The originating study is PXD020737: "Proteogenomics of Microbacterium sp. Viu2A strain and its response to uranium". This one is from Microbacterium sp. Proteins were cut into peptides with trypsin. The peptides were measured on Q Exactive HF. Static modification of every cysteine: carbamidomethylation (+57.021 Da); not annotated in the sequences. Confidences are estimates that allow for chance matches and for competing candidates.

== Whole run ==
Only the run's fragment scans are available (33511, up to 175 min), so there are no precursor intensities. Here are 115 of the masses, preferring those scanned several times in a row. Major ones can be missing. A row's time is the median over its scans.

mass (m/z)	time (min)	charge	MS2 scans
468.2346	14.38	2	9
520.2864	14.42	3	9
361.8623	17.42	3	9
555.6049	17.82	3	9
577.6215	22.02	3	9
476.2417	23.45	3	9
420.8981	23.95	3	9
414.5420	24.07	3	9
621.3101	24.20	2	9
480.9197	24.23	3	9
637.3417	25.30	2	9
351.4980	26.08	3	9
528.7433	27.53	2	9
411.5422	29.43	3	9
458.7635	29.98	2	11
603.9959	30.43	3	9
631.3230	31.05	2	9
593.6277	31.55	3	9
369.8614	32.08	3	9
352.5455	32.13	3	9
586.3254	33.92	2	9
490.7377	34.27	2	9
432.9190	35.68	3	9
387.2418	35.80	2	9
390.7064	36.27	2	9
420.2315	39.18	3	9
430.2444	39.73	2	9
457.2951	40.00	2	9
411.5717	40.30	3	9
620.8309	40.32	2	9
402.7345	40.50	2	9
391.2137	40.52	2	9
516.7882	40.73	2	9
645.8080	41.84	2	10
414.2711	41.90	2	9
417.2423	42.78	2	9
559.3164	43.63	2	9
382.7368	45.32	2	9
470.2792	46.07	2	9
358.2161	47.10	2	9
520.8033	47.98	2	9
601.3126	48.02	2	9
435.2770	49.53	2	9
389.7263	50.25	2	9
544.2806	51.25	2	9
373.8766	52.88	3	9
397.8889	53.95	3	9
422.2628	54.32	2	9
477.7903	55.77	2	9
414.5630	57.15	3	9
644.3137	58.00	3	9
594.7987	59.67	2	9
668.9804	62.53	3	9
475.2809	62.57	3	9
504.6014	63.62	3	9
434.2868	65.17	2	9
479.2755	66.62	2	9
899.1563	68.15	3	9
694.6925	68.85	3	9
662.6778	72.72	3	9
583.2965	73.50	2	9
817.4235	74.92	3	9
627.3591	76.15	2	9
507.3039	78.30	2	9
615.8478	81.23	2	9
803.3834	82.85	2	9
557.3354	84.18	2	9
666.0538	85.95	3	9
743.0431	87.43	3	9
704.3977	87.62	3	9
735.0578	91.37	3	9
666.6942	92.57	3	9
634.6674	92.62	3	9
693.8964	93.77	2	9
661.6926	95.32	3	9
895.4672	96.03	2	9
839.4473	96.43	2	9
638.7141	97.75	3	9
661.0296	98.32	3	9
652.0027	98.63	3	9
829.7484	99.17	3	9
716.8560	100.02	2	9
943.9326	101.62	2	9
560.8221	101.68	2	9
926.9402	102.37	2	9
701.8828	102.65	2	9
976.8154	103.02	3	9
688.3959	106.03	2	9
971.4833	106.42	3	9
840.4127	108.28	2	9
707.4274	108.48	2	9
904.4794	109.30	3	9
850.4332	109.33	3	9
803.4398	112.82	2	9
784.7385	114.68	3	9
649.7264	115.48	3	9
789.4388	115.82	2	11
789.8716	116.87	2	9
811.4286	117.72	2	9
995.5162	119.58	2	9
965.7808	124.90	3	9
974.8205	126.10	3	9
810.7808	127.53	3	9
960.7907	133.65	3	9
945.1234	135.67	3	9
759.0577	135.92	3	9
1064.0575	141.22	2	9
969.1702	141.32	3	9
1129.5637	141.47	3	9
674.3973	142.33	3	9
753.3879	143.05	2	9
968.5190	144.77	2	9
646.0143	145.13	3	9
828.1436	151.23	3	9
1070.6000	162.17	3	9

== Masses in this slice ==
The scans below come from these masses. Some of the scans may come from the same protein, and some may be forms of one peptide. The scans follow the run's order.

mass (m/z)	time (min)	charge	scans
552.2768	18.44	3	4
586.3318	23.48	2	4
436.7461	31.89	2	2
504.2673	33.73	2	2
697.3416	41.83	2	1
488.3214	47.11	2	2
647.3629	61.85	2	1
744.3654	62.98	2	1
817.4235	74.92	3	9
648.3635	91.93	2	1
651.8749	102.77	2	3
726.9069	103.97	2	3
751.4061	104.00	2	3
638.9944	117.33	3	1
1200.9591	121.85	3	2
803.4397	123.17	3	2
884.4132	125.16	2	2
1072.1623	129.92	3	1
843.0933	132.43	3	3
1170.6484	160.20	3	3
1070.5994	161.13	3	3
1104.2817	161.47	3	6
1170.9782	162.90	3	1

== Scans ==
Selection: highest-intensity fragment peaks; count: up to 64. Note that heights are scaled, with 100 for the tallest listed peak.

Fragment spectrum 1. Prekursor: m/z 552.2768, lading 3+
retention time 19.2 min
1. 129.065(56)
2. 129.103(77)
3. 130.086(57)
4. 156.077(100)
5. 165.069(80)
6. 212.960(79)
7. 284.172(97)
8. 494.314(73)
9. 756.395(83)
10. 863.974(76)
Fragment annotation: {"284.172": "y(2) +HK", "494.314": "y(4) +PI", "129.103": "y(1)-H2O", "130.086": "y(1)-NH3"}
Sequence: M[Oxidation]QNTQRPSAMPIHK
Certainty: 40%
Not ruled out: MQNTQRPSAM[Oxidation]PIHK, 20%
The site of the modification is ambiguous.
Source protein: 2-isopropylmalate synthase (leuA, A0AAJ5VDW3, Microbacterium maritypicum), if the peptide is right

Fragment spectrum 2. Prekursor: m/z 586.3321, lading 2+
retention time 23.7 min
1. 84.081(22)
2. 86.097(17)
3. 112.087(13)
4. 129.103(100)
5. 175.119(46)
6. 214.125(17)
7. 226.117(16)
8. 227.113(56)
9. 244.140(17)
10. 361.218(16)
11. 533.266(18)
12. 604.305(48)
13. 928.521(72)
Fragment annotation: {"175.119": "y(1) +R", "928.521": "y(9)", "226.117": "b(2)-H2O", "84.081": "imm K-NH3", "112.087": "imm R-NH3"}
Sequence: KDARDAVVAAR
Certainty: 60%
Source protein: Aldehyde dehydrogenase family protein (NMQ05_07540, A0ACD4BA04, Microbacterium maritypicum), if the peptide is right

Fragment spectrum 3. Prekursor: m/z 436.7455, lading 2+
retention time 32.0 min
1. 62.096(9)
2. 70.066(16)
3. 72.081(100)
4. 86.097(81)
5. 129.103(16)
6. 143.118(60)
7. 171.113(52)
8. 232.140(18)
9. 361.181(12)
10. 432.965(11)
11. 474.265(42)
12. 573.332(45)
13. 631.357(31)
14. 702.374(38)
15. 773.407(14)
Fragment annotation: {"232.140": "y(2) +GR", "361.181": "y(3) +E", "474.265": "y(4) +L", "573.332": "y(5) +V", "702.374": "y(6) +E", "773.407": "y(7) +A", "171.113": "b(2) +VA", "143.118": "a(2)", "72.081": "imm V", "86.097": "imm L/I"}
Sequence: VAEVLEGR
Certainty: 99%
Source protein: Aldehyde dehydrogenase family protein (NMQ05_07540, A0ACD4BA04, Microbacterium maritypicum)

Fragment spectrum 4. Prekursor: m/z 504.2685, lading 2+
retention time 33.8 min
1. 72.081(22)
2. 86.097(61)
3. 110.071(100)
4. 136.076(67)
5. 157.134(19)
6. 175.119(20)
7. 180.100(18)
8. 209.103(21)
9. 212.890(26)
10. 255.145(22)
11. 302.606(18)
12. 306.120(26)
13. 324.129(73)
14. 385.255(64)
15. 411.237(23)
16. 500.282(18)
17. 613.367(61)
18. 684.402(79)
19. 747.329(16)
Fragment annotation: {"175.119": "y(1) +R", "385.255": "y(3) +LP", "500.282": "y(4) +D", "613.367": "y(5) +I", "684.402": "y(6) +A", "411.237": "y(7)^2 +H", "324.129": "b(3) +ADH", "255.145": "y(2)-NH3", "306.120": "b(3)-H2O", "209.103": "internal HA", "86.097": "imm L/I", "110.071": "imm H"}
Sequence: ADHAIDLPR
Certainty: 99%
Source protein: 2-isopropylmalate synthase (leuA, A0AAJ5VDW3, Microbacterium maritypicum)

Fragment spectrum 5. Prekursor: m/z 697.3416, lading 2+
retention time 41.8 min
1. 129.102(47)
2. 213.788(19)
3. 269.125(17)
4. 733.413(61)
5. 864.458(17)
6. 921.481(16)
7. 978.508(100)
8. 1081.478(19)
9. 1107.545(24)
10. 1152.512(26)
Fragment annotation: {"733.413": "y(7)", "864.458": "y(8) +M", "921.481": "y(9) +G", "978.508": "y(10) +G", "1107.545": "y(11) +E", "269.125": "b(4)-H2O"}
Sequence: AGGTEGGMSTGTVLR
Certainty: 90%
Source protein: Chorismate synthase (aroC, A0AAJ5VEA1, Microbacterium maritypicum)

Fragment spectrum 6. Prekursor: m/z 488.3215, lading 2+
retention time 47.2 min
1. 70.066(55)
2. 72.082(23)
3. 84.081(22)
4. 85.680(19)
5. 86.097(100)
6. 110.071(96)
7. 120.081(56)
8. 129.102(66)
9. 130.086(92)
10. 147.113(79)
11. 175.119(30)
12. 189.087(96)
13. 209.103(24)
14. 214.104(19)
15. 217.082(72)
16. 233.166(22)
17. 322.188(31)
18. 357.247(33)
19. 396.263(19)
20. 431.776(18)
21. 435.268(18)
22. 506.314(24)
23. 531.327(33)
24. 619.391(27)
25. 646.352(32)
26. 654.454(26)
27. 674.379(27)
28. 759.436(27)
Fragment annotation: {"147.113": "y(1) +K", "357.247": "y(3) +PI", "654.454": "y(6) +AIL", "396.263": "y(7)^2 +H", "431.776": "y(8)^2 +A", "322.188": "b(3) +IAH", "506.314": "b(5) +AI", "619.391": "b(6) +L", "129.102": "y(1)-H2O", "130.086": "y(1)-NH3", "209.103": "internal AH", "435.268": "internal HAIL", "70.066": "imm P", "84.081": "imm K-NH3", "86.097": "imm L/I", "110.071": "imm H"}
Sequence: IAHAILPIK
Certainty: 99%
Source protein: Glycerol transporter (MTE01_05330, A0A4Y3QJ92, Microbacterium testaceum)

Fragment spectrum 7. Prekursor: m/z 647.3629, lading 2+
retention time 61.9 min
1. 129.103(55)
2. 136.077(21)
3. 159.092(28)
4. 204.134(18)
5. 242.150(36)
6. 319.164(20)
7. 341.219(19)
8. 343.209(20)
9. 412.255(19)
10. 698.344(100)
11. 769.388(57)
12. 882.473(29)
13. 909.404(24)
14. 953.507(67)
Fragment annotation: {"343.209": "y(3) +PAR", "698.344": "y(6) +PEE", "769.388": "y(7) +A", "882.473": "y(8) +L", "953.507": "y(9) +A", "242.150": "b(3) +AGI", "341.219": "b(4) +V", "412.255": "b(5) +A"}
Sequence: AGIVALAPEEPAR
Certainty: 99%
Source protein: Aminotransferase class V-fold PLP-dependent enzyme (PWF71_11340, A0AAJ5V9N8, Microbacterium maritypicum)

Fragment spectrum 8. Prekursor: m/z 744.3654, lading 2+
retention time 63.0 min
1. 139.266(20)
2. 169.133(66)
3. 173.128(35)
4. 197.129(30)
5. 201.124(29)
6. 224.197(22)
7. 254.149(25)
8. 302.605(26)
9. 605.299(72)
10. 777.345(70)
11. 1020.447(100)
Fragment annotation: {"605.299": "y(7)", "777.345": "y(9) +GD", "1020.447": "y(11) +GW", "201.124": "b(2) +SI", "254.149": "b(3)-H2O", "173.128": "a(2)", "169.133": "internal PV-CO", "197.129": "internal PV"}
Sequence: SIAPVGWGDGGGGTTR
Certainty: 90%
Source protein: Glycosyl hydrolase-related protein (NMQ05_16740, A0ACD4B5R0, Microbacterium maritypicum)

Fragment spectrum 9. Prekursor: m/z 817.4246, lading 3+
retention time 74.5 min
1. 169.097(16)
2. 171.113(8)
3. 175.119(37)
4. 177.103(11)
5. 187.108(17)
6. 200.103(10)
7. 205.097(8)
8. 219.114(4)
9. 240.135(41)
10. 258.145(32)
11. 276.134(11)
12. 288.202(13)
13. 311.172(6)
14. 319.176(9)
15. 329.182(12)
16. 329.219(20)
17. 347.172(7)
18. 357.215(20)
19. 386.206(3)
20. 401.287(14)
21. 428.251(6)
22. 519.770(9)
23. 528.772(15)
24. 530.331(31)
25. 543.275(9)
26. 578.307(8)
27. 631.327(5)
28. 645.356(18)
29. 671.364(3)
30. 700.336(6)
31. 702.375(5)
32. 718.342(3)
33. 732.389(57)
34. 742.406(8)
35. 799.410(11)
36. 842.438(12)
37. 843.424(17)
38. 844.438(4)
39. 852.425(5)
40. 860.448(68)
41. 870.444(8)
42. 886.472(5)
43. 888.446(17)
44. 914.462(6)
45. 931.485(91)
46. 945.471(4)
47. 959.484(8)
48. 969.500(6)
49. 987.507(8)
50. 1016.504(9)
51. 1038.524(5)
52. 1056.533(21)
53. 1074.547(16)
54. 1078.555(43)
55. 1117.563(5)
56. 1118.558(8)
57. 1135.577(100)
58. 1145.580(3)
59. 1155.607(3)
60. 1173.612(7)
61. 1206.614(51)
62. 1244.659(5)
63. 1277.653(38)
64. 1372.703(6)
Fragment annotation: {"175.119": "y(1) +R", "288.202": "y(2) +I", "401.287": "y(3) +L", "530.331": "y(4) +E", "645.356": "y(5) +D", "732.389": "y(6) +S", "860.448": "y(7) +Q", "931.485": "y(8) +A", "1078.555": "y(9) +F", "1135.577": "y(10) +G", "1206.614": "y(11) +A", "1277.653": "y(12) +A", "187.108": "b(2) +VS", "258.145": "b(3) +A", "357.215": "b(4) +V", "428.251": "b(5) +A", "543.275": "b(6) +D", "671.364": "b(7) +K", "742.406": "b(8) +A", "886.472": "b(10) +GS", "987.507": "b(11) +T", "1074.547": "b(12) +S", "1173.612": "b(13) +V", "1244.659": "b(14) +A", "1372.703": "b(16) +AG", "842.438": "y(7)-H2O", "843.424": "y(7)-NH3", "914.462": "y(8)-NH3", "1117.563": "y(10)-H2O", "1118.558": "y(10)-NH3", "1038.524": "y(21)-H2O^2", "169.097": "b(2)-H2O", "240.135": "b(3)-H2O", "969.500": "b(11)-H2O", "1056.533": "b(12)-H2O", "528.772": "b(12)-H2O^2", "1155.607": "b(13)-H2O", "578.307": "b(13)-H2O^2", "329.219": "a(4)", "171.113": "internal AV", "177.103": "internal GF-CO", "200.103": "internal AQ", "205.097": "internal GF", "219.114": "internal FA", "276.134": "internal AGF", "329.182": "internal SAVA", "347.172": "internal FAQ", "386.206": "internal ADKA"}
Sequence: VSAVADKAGSTSVAAGFAQSDELIR
Certainty: 99%
Source protein: DNA starvation/stationary phase protection protein (NMQ05_09340, A0ACD4B1F5, Microbacterium maritypicum)

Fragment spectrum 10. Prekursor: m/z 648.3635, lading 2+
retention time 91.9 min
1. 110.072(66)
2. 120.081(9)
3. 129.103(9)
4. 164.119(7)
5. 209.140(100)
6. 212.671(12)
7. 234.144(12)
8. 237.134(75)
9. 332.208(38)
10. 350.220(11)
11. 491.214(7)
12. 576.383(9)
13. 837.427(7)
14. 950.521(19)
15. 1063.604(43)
Fragment annotation: {"234.144": "y(2) +SK", "237.134": "b(2) +HV", "350.220": "b(3) +L", "129.103": "y(1)-H2O", "332.208": "b(3)-H2O", "209.140": "a(2)", "110.072": "imm H"}
Sequence: HVLADNKAGRSK
Certainty: 90%
Source protein: Alpha-ketoglutarate permease (DC432_06570, A0A2T7WND3, Microbacterium testaceum)

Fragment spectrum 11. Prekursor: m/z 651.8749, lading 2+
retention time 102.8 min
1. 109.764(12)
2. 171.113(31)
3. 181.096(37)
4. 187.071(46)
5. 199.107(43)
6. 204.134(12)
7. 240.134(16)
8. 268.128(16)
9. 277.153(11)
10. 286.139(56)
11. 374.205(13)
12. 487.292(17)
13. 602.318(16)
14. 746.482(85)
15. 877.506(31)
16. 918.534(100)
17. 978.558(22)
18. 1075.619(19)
Fragment annotation: {"746.482": "y(6)", "877.506": "y(7) +M", "978.558": "y(8) +T", "1075.619": "y(9) +P", "374.205": "internal PYL", "487.292": "internal PYLL"}
Sequence: AGVPTMPYLLLK
Certainty: 85%
Not ruled out: EGVVPDLYLLGK, 5%
The fragments do not clearly separate these candidates.
Source protein: Polyprenyl synthetase family protein (F6W70_02825, A0AAD3X3J1, Microbacterium maritypicum)

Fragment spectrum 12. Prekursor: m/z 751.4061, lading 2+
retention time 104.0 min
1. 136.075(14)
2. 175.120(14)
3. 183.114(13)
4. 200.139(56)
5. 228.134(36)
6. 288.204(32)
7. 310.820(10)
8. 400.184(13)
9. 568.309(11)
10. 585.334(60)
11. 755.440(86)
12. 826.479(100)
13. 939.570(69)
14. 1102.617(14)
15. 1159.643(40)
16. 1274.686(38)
Fragment annotation: {"175.120": "y(1) +R", "288.204": "y(2) +L", "585.334": "y(5) +PAE", "755.440": "y(7) +GI", "826.479": "y(8) +A", "939.570": "y(9) +L", "1102.617": "y(10) +Y", "1159.643": "y(11) +G", "1274.686": "y(12) +D", "228.134": "b(2) +NL", "400.184": "b(4) +DG", "568.309": "y(5)-NH3", "200.139": "a(2)", "136.075": "imm Y"}
Sequence: NLDGYLAGIPAELR
Certainty: 99%
Source protein: Chorismate synthase (aroC, A0AAJ5VEA1, Microbacterium maritypicum)

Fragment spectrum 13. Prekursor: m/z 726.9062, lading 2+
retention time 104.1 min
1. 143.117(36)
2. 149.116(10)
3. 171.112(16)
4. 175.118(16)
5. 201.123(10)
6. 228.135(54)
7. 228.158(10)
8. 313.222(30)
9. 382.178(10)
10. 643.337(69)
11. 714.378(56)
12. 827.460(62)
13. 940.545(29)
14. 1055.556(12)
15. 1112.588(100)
Fragment annotation: {"175.118": "y(1) +R", "643.337": "y(5)", "714.378": "y(6) +A", "827.460": "y(7) +L", "940.545": "y(8) +L", "1055.556": "y(9) +D", "1112.588": "y(10) +G", "171.112": "b(2) +LG", "228.135": "b(3) +G", "143.117": "a(2)"}
Sequence: LGGIGDLLAPEIER
Certainty: 99%
Source protein: 6-phosphofructokinase (NMQ05_10515, A0ACD4B289, Microbacterium maritypicum)

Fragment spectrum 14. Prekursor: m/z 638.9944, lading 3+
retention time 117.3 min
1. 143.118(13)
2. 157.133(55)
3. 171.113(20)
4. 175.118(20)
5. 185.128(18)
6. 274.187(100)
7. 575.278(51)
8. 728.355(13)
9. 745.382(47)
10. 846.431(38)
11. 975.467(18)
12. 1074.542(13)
Fragment annotation: {"175.118": "y(1) +R", "274.187": "y(2) +V", "575.278": "y(5) +ADD", "745.382": "y(7) +GL", "846.431": "y(8) +T", "975.467": "y(9) +E", "1074.542": "y(10) +V", "185.128": "b(2) +AI", "157.133": "a(2)", "143.118": "internal GL-CO", "171.113": "internal GL"}
Sequence: AIEDGLELVETGLADDVR
Certainty: 99%
Source protein: Polyprenyl synthetase family protein (F6W70_02825, A0AAD3X3J1, Microbacterium maritypicum)

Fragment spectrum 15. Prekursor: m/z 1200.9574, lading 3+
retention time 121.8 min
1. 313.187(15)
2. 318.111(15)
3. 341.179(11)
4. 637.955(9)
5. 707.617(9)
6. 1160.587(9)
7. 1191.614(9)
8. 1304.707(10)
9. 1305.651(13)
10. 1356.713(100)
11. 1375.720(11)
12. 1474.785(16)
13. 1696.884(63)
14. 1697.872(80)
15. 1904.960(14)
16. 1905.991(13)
Fragment annotation: {"1160.587": "y(11)", "1356.713": "y(13) +PV", "1696.884": "y(17)", "1191.614": "b(12)", "1375.720": "b(14) +IA", "1474.785": "b(15) +V", "1904.960": "b(19)", "313.187": "internal AIQ", "318.111": "internal MEG", "341.179": "internal PSGV"}
Sequence: VLTAGESHGPELIAVMEGLPSGVPVSSEAIQADLAR
Certainty: 60%
Source protein: Chorismate synthase (aroC, A0AAJ5VEA1, Microbacterium maritypicum), if the peptide is right

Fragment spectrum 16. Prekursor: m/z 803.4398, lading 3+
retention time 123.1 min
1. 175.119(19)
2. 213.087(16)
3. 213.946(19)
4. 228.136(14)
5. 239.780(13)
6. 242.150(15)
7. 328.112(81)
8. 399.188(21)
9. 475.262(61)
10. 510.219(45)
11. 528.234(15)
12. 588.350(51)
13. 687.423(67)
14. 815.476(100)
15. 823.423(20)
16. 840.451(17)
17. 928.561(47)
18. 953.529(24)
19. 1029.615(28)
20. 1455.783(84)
Fragment annotation: {"175.119": "y(1) +R", "475.262": "y(4) +TQA", "588.350": "y(5) +L", "687.423": "y(6) +V", "815.476": "y(7) +Q", "928.561": "y(8) +I", "1029.615": "y(9) +T", "1455.783": "y(13)", "242.150": "b(2) +QL", "840.451": "b(7)", "953.529": "b(8) +I", "823.423": "b(7)-NH3", "213.087": "internal PD", "228.136": "internal NL", "528.234": "internal PDDVT"}
Sequence: QLIEENLIPDDVTIQVLTQAR
Certainty: 99%
Source protein: 2-isopropylmalate synthase (leuA, A0AAJ5VDW3, Microbacterium maritypicum)

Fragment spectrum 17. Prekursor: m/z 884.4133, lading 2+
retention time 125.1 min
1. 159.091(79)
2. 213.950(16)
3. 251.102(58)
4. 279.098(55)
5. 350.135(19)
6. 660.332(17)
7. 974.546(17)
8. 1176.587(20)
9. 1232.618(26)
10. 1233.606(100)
Fragment annotation: {"660.332": "y(6)", "1232.618": "y(12)", "279.098": "b(2) +DY", "350.135": "b(3) +A", "251.102": "a(2)", "159.091": "imm W"}
Sequence: DYAWGSDSLLADLEGR
Certainty: 90%
Source protein: mannose-6-phosphate isomerase (manA, A0AAD3X4H6, Microbacterium maritypicum)

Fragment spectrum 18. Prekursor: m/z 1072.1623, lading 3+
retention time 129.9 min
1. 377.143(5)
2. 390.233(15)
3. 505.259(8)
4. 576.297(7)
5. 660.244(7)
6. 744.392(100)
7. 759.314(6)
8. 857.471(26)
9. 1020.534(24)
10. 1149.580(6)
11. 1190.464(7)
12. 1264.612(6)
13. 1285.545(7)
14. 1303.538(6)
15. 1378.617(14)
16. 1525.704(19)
Fragment annotation: {"390.233": "y(4)", "505.259": "y(5) +D", "576.297": "y(6) +A", "744.392": "y(8) +PA", "857.471": "y(9) +L", "1020.534": "y(10) +Y", "1149.580": "y(11) +E", "1264.612": "y(12) +D", "1525.704": "y(14) +FN", "660.244": "b(7)", "759.314": "b(8) +V", "1190.464": "b(12)", "1285.545": "b(13)-H2O", "377.143": "internal FND"}
Sequence: TDAEGGEVTSDQIWSIFNDEYLPAADTAAK
Certainty: 90%
Source protein: 2-isopropylmalate synthase (leuA, A0AAJ5VDW3, Microbacterium maritypicum)

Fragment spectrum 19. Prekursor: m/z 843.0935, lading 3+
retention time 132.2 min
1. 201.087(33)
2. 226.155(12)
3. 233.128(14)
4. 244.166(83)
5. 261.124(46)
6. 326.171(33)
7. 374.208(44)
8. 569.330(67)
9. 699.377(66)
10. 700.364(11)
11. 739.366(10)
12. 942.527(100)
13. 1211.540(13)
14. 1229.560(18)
Fragment annotation: {"244.166": "y(2) +PK", "569.330": "y(5) +PID", "942.527": "y(8) +PYL", "201.087": "b(2) +AE", "1229.560": "b(12)", "226.155": "y(2)-H2O", "739.366": "b(8)-H2O", "1211.540": "b(12)-H2O", "233.128": "internal PY-CO", "261.124": "internal PY", "326.171": "internal PID", "374.208": "internal PYL"}
Sequence: AEAEGVTVDDIEWAVPYLPIDPK
Certainty: 60%
Source protein: 2-isopropylmalate synthase (leuA, A0AAJ5VDW3, Microbacterium maritypicum), if the peptide is right

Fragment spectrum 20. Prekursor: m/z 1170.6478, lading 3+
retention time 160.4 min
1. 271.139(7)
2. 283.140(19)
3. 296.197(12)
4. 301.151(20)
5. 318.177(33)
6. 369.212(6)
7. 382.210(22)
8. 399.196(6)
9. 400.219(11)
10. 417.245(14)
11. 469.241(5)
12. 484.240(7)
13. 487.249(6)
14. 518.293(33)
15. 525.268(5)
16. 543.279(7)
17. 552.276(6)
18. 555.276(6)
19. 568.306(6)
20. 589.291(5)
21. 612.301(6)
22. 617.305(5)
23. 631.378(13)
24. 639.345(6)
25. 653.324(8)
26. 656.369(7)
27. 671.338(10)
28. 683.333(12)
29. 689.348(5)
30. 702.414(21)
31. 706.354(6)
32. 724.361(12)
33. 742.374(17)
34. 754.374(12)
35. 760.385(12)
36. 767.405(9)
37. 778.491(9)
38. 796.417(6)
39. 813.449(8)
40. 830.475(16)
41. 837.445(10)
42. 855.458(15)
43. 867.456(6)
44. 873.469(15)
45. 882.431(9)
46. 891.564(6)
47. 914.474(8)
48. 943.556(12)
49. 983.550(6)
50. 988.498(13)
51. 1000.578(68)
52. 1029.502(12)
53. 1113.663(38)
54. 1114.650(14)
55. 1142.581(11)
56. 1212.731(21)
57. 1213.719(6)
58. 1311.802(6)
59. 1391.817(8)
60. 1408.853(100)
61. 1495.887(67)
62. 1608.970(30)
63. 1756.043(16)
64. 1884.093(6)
Fragment annotation: {"318.177": "y(3) +NGK", "417.245": "y(4) +V", "518.293": "y(5) +T", "631.378": "y(6) +L", "702.414": "y(7) +A", "830.475": "y(8) +Q", "943.556": "y(9) +L", "1000.578": "y(10) +G", "1113.663": "y(11) +L", "1212.731": "y(12) +V", "1311.802": "y(13) +V", "1408.853": "y(14) +P", "1495.887": "y(15) +S", "1608.970": "y(16) +L", "1756.043": "y(17) +F", "1884.093": "y(18) +Q", "301.151": "b(3) +AQT", "400.219": "b(4) +V", "487.249": "b(5) +S", "689.348": "b(7) +TT", "760.385": "b(8) +A", "873.469": "b(9) +I", "988.498": "b(10) +D", "813.449": "y(8)-NH3", "983.550": "y(10)-NH3", "1391.817": "y(14)-NH3", "283.140": "b(3)-H2O", "382.210": "b(4)-H2O", "469.241": "b(5)-H2O", "671.338": "b(7)-H2O", "742.374": "b(8)-H2O", "855.458": "b(9)-H2O", "271.139": "internal AAQ", "296.197": "internal PVV", "369.212": "internal PTVA"}
Sequence: AQTVSTTAIDPTVAAGAAQFLSPVVLGLQALTVNGK
Certainty: 99%
Source protein: DNA starvation/stationary phase protection protein (NMQ05_09340, A0ACD4B1F5, Microbacterium maritypicum)

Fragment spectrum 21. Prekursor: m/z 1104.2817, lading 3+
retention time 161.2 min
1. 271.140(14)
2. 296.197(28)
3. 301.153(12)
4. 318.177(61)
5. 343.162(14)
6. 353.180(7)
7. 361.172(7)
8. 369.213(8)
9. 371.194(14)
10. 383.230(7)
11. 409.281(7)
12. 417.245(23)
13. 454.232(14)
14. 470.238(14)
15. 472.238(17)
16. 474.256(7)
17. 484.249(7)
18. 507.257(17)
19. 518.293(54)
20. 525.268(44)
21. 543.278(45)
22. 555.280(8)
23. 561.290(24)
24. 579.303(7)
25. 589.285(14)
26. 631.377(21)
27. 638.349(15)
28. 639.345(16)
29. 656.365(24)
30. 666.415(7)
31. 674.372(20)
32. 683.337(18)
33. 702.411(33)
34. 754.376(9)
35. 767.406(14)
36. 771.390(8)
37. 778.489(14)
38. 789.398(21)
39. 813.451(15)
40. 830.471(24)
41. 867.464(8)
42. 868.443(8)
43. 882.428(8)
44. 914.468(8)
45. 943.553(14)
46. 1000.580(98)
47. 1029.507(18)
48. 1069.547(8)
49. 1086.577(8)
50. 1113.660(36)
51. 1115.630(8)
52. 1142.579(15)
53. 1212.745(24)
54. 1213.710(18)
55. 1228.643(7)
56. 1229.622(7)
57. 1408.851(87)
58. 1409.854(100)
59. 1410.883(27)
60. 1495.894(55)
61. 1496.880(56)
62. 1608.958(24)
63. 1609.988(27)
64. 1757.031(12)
Relative to scan 20, this peptide measures about 199.10 Da lighter. The peaks in common include that scan's y(8), y(9), y(10), y(11), y(12), y(14), y(15) and y(16). Shifted by that mass: scan 20's b(8) to 561.290 (b(6) here), b(9) to 674.372 (b(7) here), b(10) to 789.398 (b(8) here).
Fragment annotation: {"318.177": "y(3) +NGK", "417.245": "y(4) +V", "518.293": "y(5) +T", "631.377": "y(6) +L", "702.411": "y(7) +A", "830.471": "y(8) +Q", "943.553": "y(9) +L", "1000.580": "y(10) +G", "1113.660": "y(11) +L", "1212.745": "y(12) +V", "1408.851": "y(14) +PV", "1495.894": "y(15) +S", "1608.958": "y(16) +L", "561.290": "b(6)", "674.372": "b(7) +I", "789.398": "b(8) +D", "1086.577": "b(11) +PTV", "1228.643": "b(13) +AA", "301.153": "y(3)-NH3", "813.451": "y(8)-NH3", "371.194": "b(4)-H2O", "472.238": "b(5)-H2O", "543.278": "b(6)-H2O", "656.365": "b(7)-H2O", "771.390": "b(8)-H2O", "868.443": "b(9)-H2O", "271.140": "internal AAQ", "296.197": "internal PVV", "361.172": "internal STTA", "369.213": "internal PTVA", "383.230": "internal SPVV", "409.281": "internal PVVL", "1409.854": "y(14) M+1"}
Sequence: TVSTTAIDPTVAAGAAQFLSPVVLGLQALTVNGK
Certainty: 99%
Source protein: DNA starvation/stationary phase protection protein (NMQ05_09340, A0ACD4B1F5, Microbacterium maritypicum)

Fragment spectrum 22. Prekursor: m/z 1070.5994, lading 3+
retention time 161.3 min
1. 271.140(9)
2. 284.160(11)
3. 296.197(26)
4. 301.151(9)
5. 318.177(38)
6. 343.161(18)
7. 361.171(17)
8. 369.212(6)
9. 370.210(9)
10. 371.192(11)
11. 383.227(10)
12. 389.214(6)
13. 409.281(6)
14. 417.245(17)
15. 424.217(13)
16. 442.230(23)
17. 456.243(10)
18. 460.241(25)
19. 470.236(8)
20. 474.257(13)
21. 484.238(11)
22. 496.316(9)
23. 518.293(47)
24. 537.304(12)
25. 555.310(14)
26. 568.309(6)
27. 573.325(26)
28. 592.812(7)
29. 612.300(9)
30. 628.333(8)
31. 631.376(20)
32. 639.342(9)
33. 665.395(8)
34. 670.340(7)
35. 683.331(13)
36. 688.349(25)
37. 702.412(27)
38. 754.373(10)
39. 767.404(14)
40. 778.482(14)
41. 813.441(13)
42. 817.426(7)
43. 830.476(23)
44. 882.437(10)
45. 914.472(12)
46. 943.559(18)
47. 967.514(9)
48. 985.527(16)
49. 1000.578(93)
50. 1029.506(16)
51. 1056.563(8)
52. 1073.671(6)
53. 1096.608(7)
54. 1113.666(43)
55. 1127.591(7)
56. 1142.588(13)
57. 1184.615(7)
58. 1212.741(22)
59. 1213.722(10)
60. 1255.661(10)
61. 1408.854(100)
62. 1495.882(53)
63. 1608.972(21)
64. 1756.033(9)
Against scan 21, the neutral mass is about 101.05 Da lighter. Recurring here: that scan's y(8), y(9), y(10), y(11), y(12), y(14), y(15) and y(16). Moved by the same mass: scan 21's b(6) to 460.241 (b(5) here), b(7) to 573.325 (b(6) here), b(8) to 688.349 (b(7) here), b(11) to 985.527 (b(10) here), b(13) to 1127.591 (b(12) here).
Fragment annotation: {"318.177": "y(3) +NGK", "417.245": "y(4) +V", "518.293": "y(5) +T", "631.376": "y(6) +L", "702.412": "y(7) +A", "830.476": "y(8) +Q", "943.559": "y(9) +L", "1000.578": "y(10) +G", "1113.666": "y(11) +L", "1212.741": "y(12) +V", "1408.854": "y(14) +PV", "1495.882": "y(15) +S", "1608.972": "y(16) +L", "1756.033": "y(17) +F", "460.241": "b(5)", "573.325": "b(6) +I", "688.349": "b(7) +D", "985.527": "b(10) +PTV", "1056.563": "b(11) +A", "1127.591": "b(12) +A", "1184.615": "b(13) +G", "1255.661": "b(14) +A", "301.151": "y(3)-NH3", "813.441": "y(8)-NH3", "371.192": "b(4)-H2O", "442.230": "b(5)-H2O", "555.310": "b(6)-H2O", "670.340": "b(7)-H2O", "767.404": "b(8)-H2O", "967.514": "b(10)-H2O", "271.140": "internal AAQ", "284.160": "internal SPV", "296.197": "internal PVV", "361.171": "internal STTA", "369.212": "internal PTVA", "370.210": "internal GLQA", "383.227": "internal SPVV", "409.281": "internal PVVL"}
Sequence: VSTTAIDPTVAAGAAQFLSPVVLGLQALTVNGK
Certainty: 99%
Source protein: DNA starvation/stationary phase protection protein (NMQ05_09340, A0ACD4B1F5, Microbacterium maritypicum)

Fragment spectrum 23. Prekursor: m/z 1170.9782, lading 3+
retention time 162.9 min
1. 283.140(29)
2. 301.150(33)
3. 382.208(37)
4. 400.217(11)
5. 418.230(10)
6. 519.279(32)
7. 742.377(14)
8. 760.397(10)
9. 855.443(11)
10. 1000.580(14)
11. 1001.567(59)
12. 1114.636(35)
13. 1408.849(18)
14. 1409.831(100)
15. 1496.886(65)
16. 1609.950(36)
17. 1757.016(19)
Against scan 20, the neutral mass is about 0.99 Da heavier. Shared peaks include that scan's b(3), b(4) and b(8). Shifted by that mass: that scan's y(4) to 418.230, y(5) to 519.279, y(10) to 1001.567, y(11) to 1114.636, y(14) to 1409.831.
Fragment annotation: {"418.230": "y(4)", "519.279": "y(5) +T", "1001.567": "y(10)", "1114.636": "y(11) +L", "1409.831": "y(14) +PVV", "1496.886": "y(15) +S", "1609.950": "y(16) +L", "1757.016": "y(17) +F", "301.150": "b(3) +AQT", "400.217": "b(4) +V", "760.397": "b(8)", "283.140": "b(3)-H2O", "382.208": "b(4)-H2O", "742.377": "b(8)-H2O", "855.443": "b(9)-H2O"}
Sequence: AQTVSTTAIDPTVAAGAAQFLSPVVLGLQALTVN[Deamidated]GK
Certainty: 85%
Source protein: DNA starvation/stationary phase protection protein (NMQ05_09340, A0ACD4B1F5, Microbacterium maritypicum)

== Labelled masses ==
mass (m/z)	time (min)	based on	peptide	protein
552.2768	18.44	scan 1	M[Oxidation]QNTQRPSAMPIHK (only a guess)	leuA, if the peptide is right
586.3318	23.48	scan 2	KDARDAVVAAR (uncertain)	Aldehyde dehydrogenase family protein (A0ACD4BA04), if the peptide is right
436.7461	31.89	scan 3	VAEVLEGR	Aldehyde dehydrogenase family protein (A0ACD4BA04)
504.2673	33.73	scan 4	ADHAIDLPR	leuA
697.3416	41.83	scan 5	AGGTEGGMSTGTVLR	aroC
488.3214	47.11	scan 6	IAHAILPIK	Glycerol transporter (A0A4Y3QJ92)
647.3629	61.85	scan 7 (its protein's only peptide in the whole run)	AGIVALAPEEPAR	Aminotransferase class V-fold PLP-dependent enzyme (A0AAJ5V9N8) (rests on one peptide)
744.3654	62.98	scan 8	SIAPVGWGDGGGGTTR	Glycosyl hydrolase-related protein (A0ACD4B5R0)
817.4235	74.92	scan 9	VSAVADKAGSTSVAAGFAQSDELIR	DNA starvation/stationary phase protection protein (A0ACD4B1F5)
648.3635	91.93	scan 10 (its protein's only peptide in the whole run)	HVLADNKAGRSK	Alpha-ketoglutarate permease (A0A2T7WND3) (rests on one peptide)
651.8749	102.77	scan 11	AGVPTMPYLLLK	Polyprenyl synthetase family protein (A0AAD3X3J1)
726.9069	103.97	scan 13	LGGIGDLLAPEIER	6-phosphofructokinase (A0ACD4B289)
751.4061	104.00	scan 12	NLDGYLAGIPAELR	aroC
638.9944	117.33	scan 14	AIEDGLELVETGLADDVR	Polyprenyl synthetase family protein (A0AAD3X3J1)
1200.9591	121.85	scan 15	VLTAGESHGPELIAVMEGLPSGVPVSSEAIQADLAR (uncertain)	aroC, if the peptide is right
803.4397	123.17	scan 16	QLIEENLIPDDVTIQVLTQAR	leuA
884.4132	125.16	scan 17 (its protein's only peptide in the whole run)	DYAWGSDSLLADLEGR	manA (rests on one peptide)
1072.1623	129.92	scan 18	TDAEGGEVTSDQIWSIFNDEYLPAADTAAK	leuA
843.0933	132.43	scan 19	AEAEGVTVDDIEWAVPYLPIDPK (uncertain)	leuA, if the peptide is right
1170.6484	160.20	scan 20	AQTVSTTAIDPTVAAGAAQFLSPVVLGLQALTVNGK	DNA starvation/stationary phase protection protein (A0ACD4B1F5)
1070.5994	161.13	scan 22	VSTTAIDPTVAAGAAQFLSPVVLGLQALTVNGK	DNA starvation/stationary phase protection protein (A0ACD4B1F5)
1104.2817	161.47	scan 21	TVSTTAIDPTVAAGAAQFLSPVVLGLQALTVNGK	DNA starvation/stationary phase protection protein (A0ACD4B1F5)
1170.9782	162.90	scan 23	AQTVSTTAIDPTVAAGAAQFLSPVVLGLQALTVN[Deamidated]GK	DNA starvation/stationary phase protection protein (A0ACD4B1F5)

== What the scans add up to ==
- Scans 4, 16 and 18: 3 peptides of 2-isopropylmalate synthase (leuA, A0AAJ5VDW3, Microbacterium maritypicum). These scans cover residues 95-115, 411-419 and 433-462 of its 584 residues. Scans 1 and 19 may belong here too.
- Scans 5 and 12: 2 peptides of Chorismate synthase (aroC, A0AAJ5VEA1, Microbacterium maritypicum). These scans cover residues 294-308 and 380-393 of its 409 residues. Scan 15 may belong here too.
- Scans 9, 20, 21, 22 and 23: 4 peptides of DNA starvation/stationary phase protection protein (NMQ05_09340, A0ACD4B1F5, Microbacterium maritypicum). These scans cover residues 4-39 and 86-110 of its 161 residues.
- Scans 11 and 14: 2 peptides of Polyprenyl synthetase family protein (F6W70_02825, A0AAD3X3J1, Microbacterium maritypicum). These scans cover residues 34-51 and 257-268 of its 353 residues.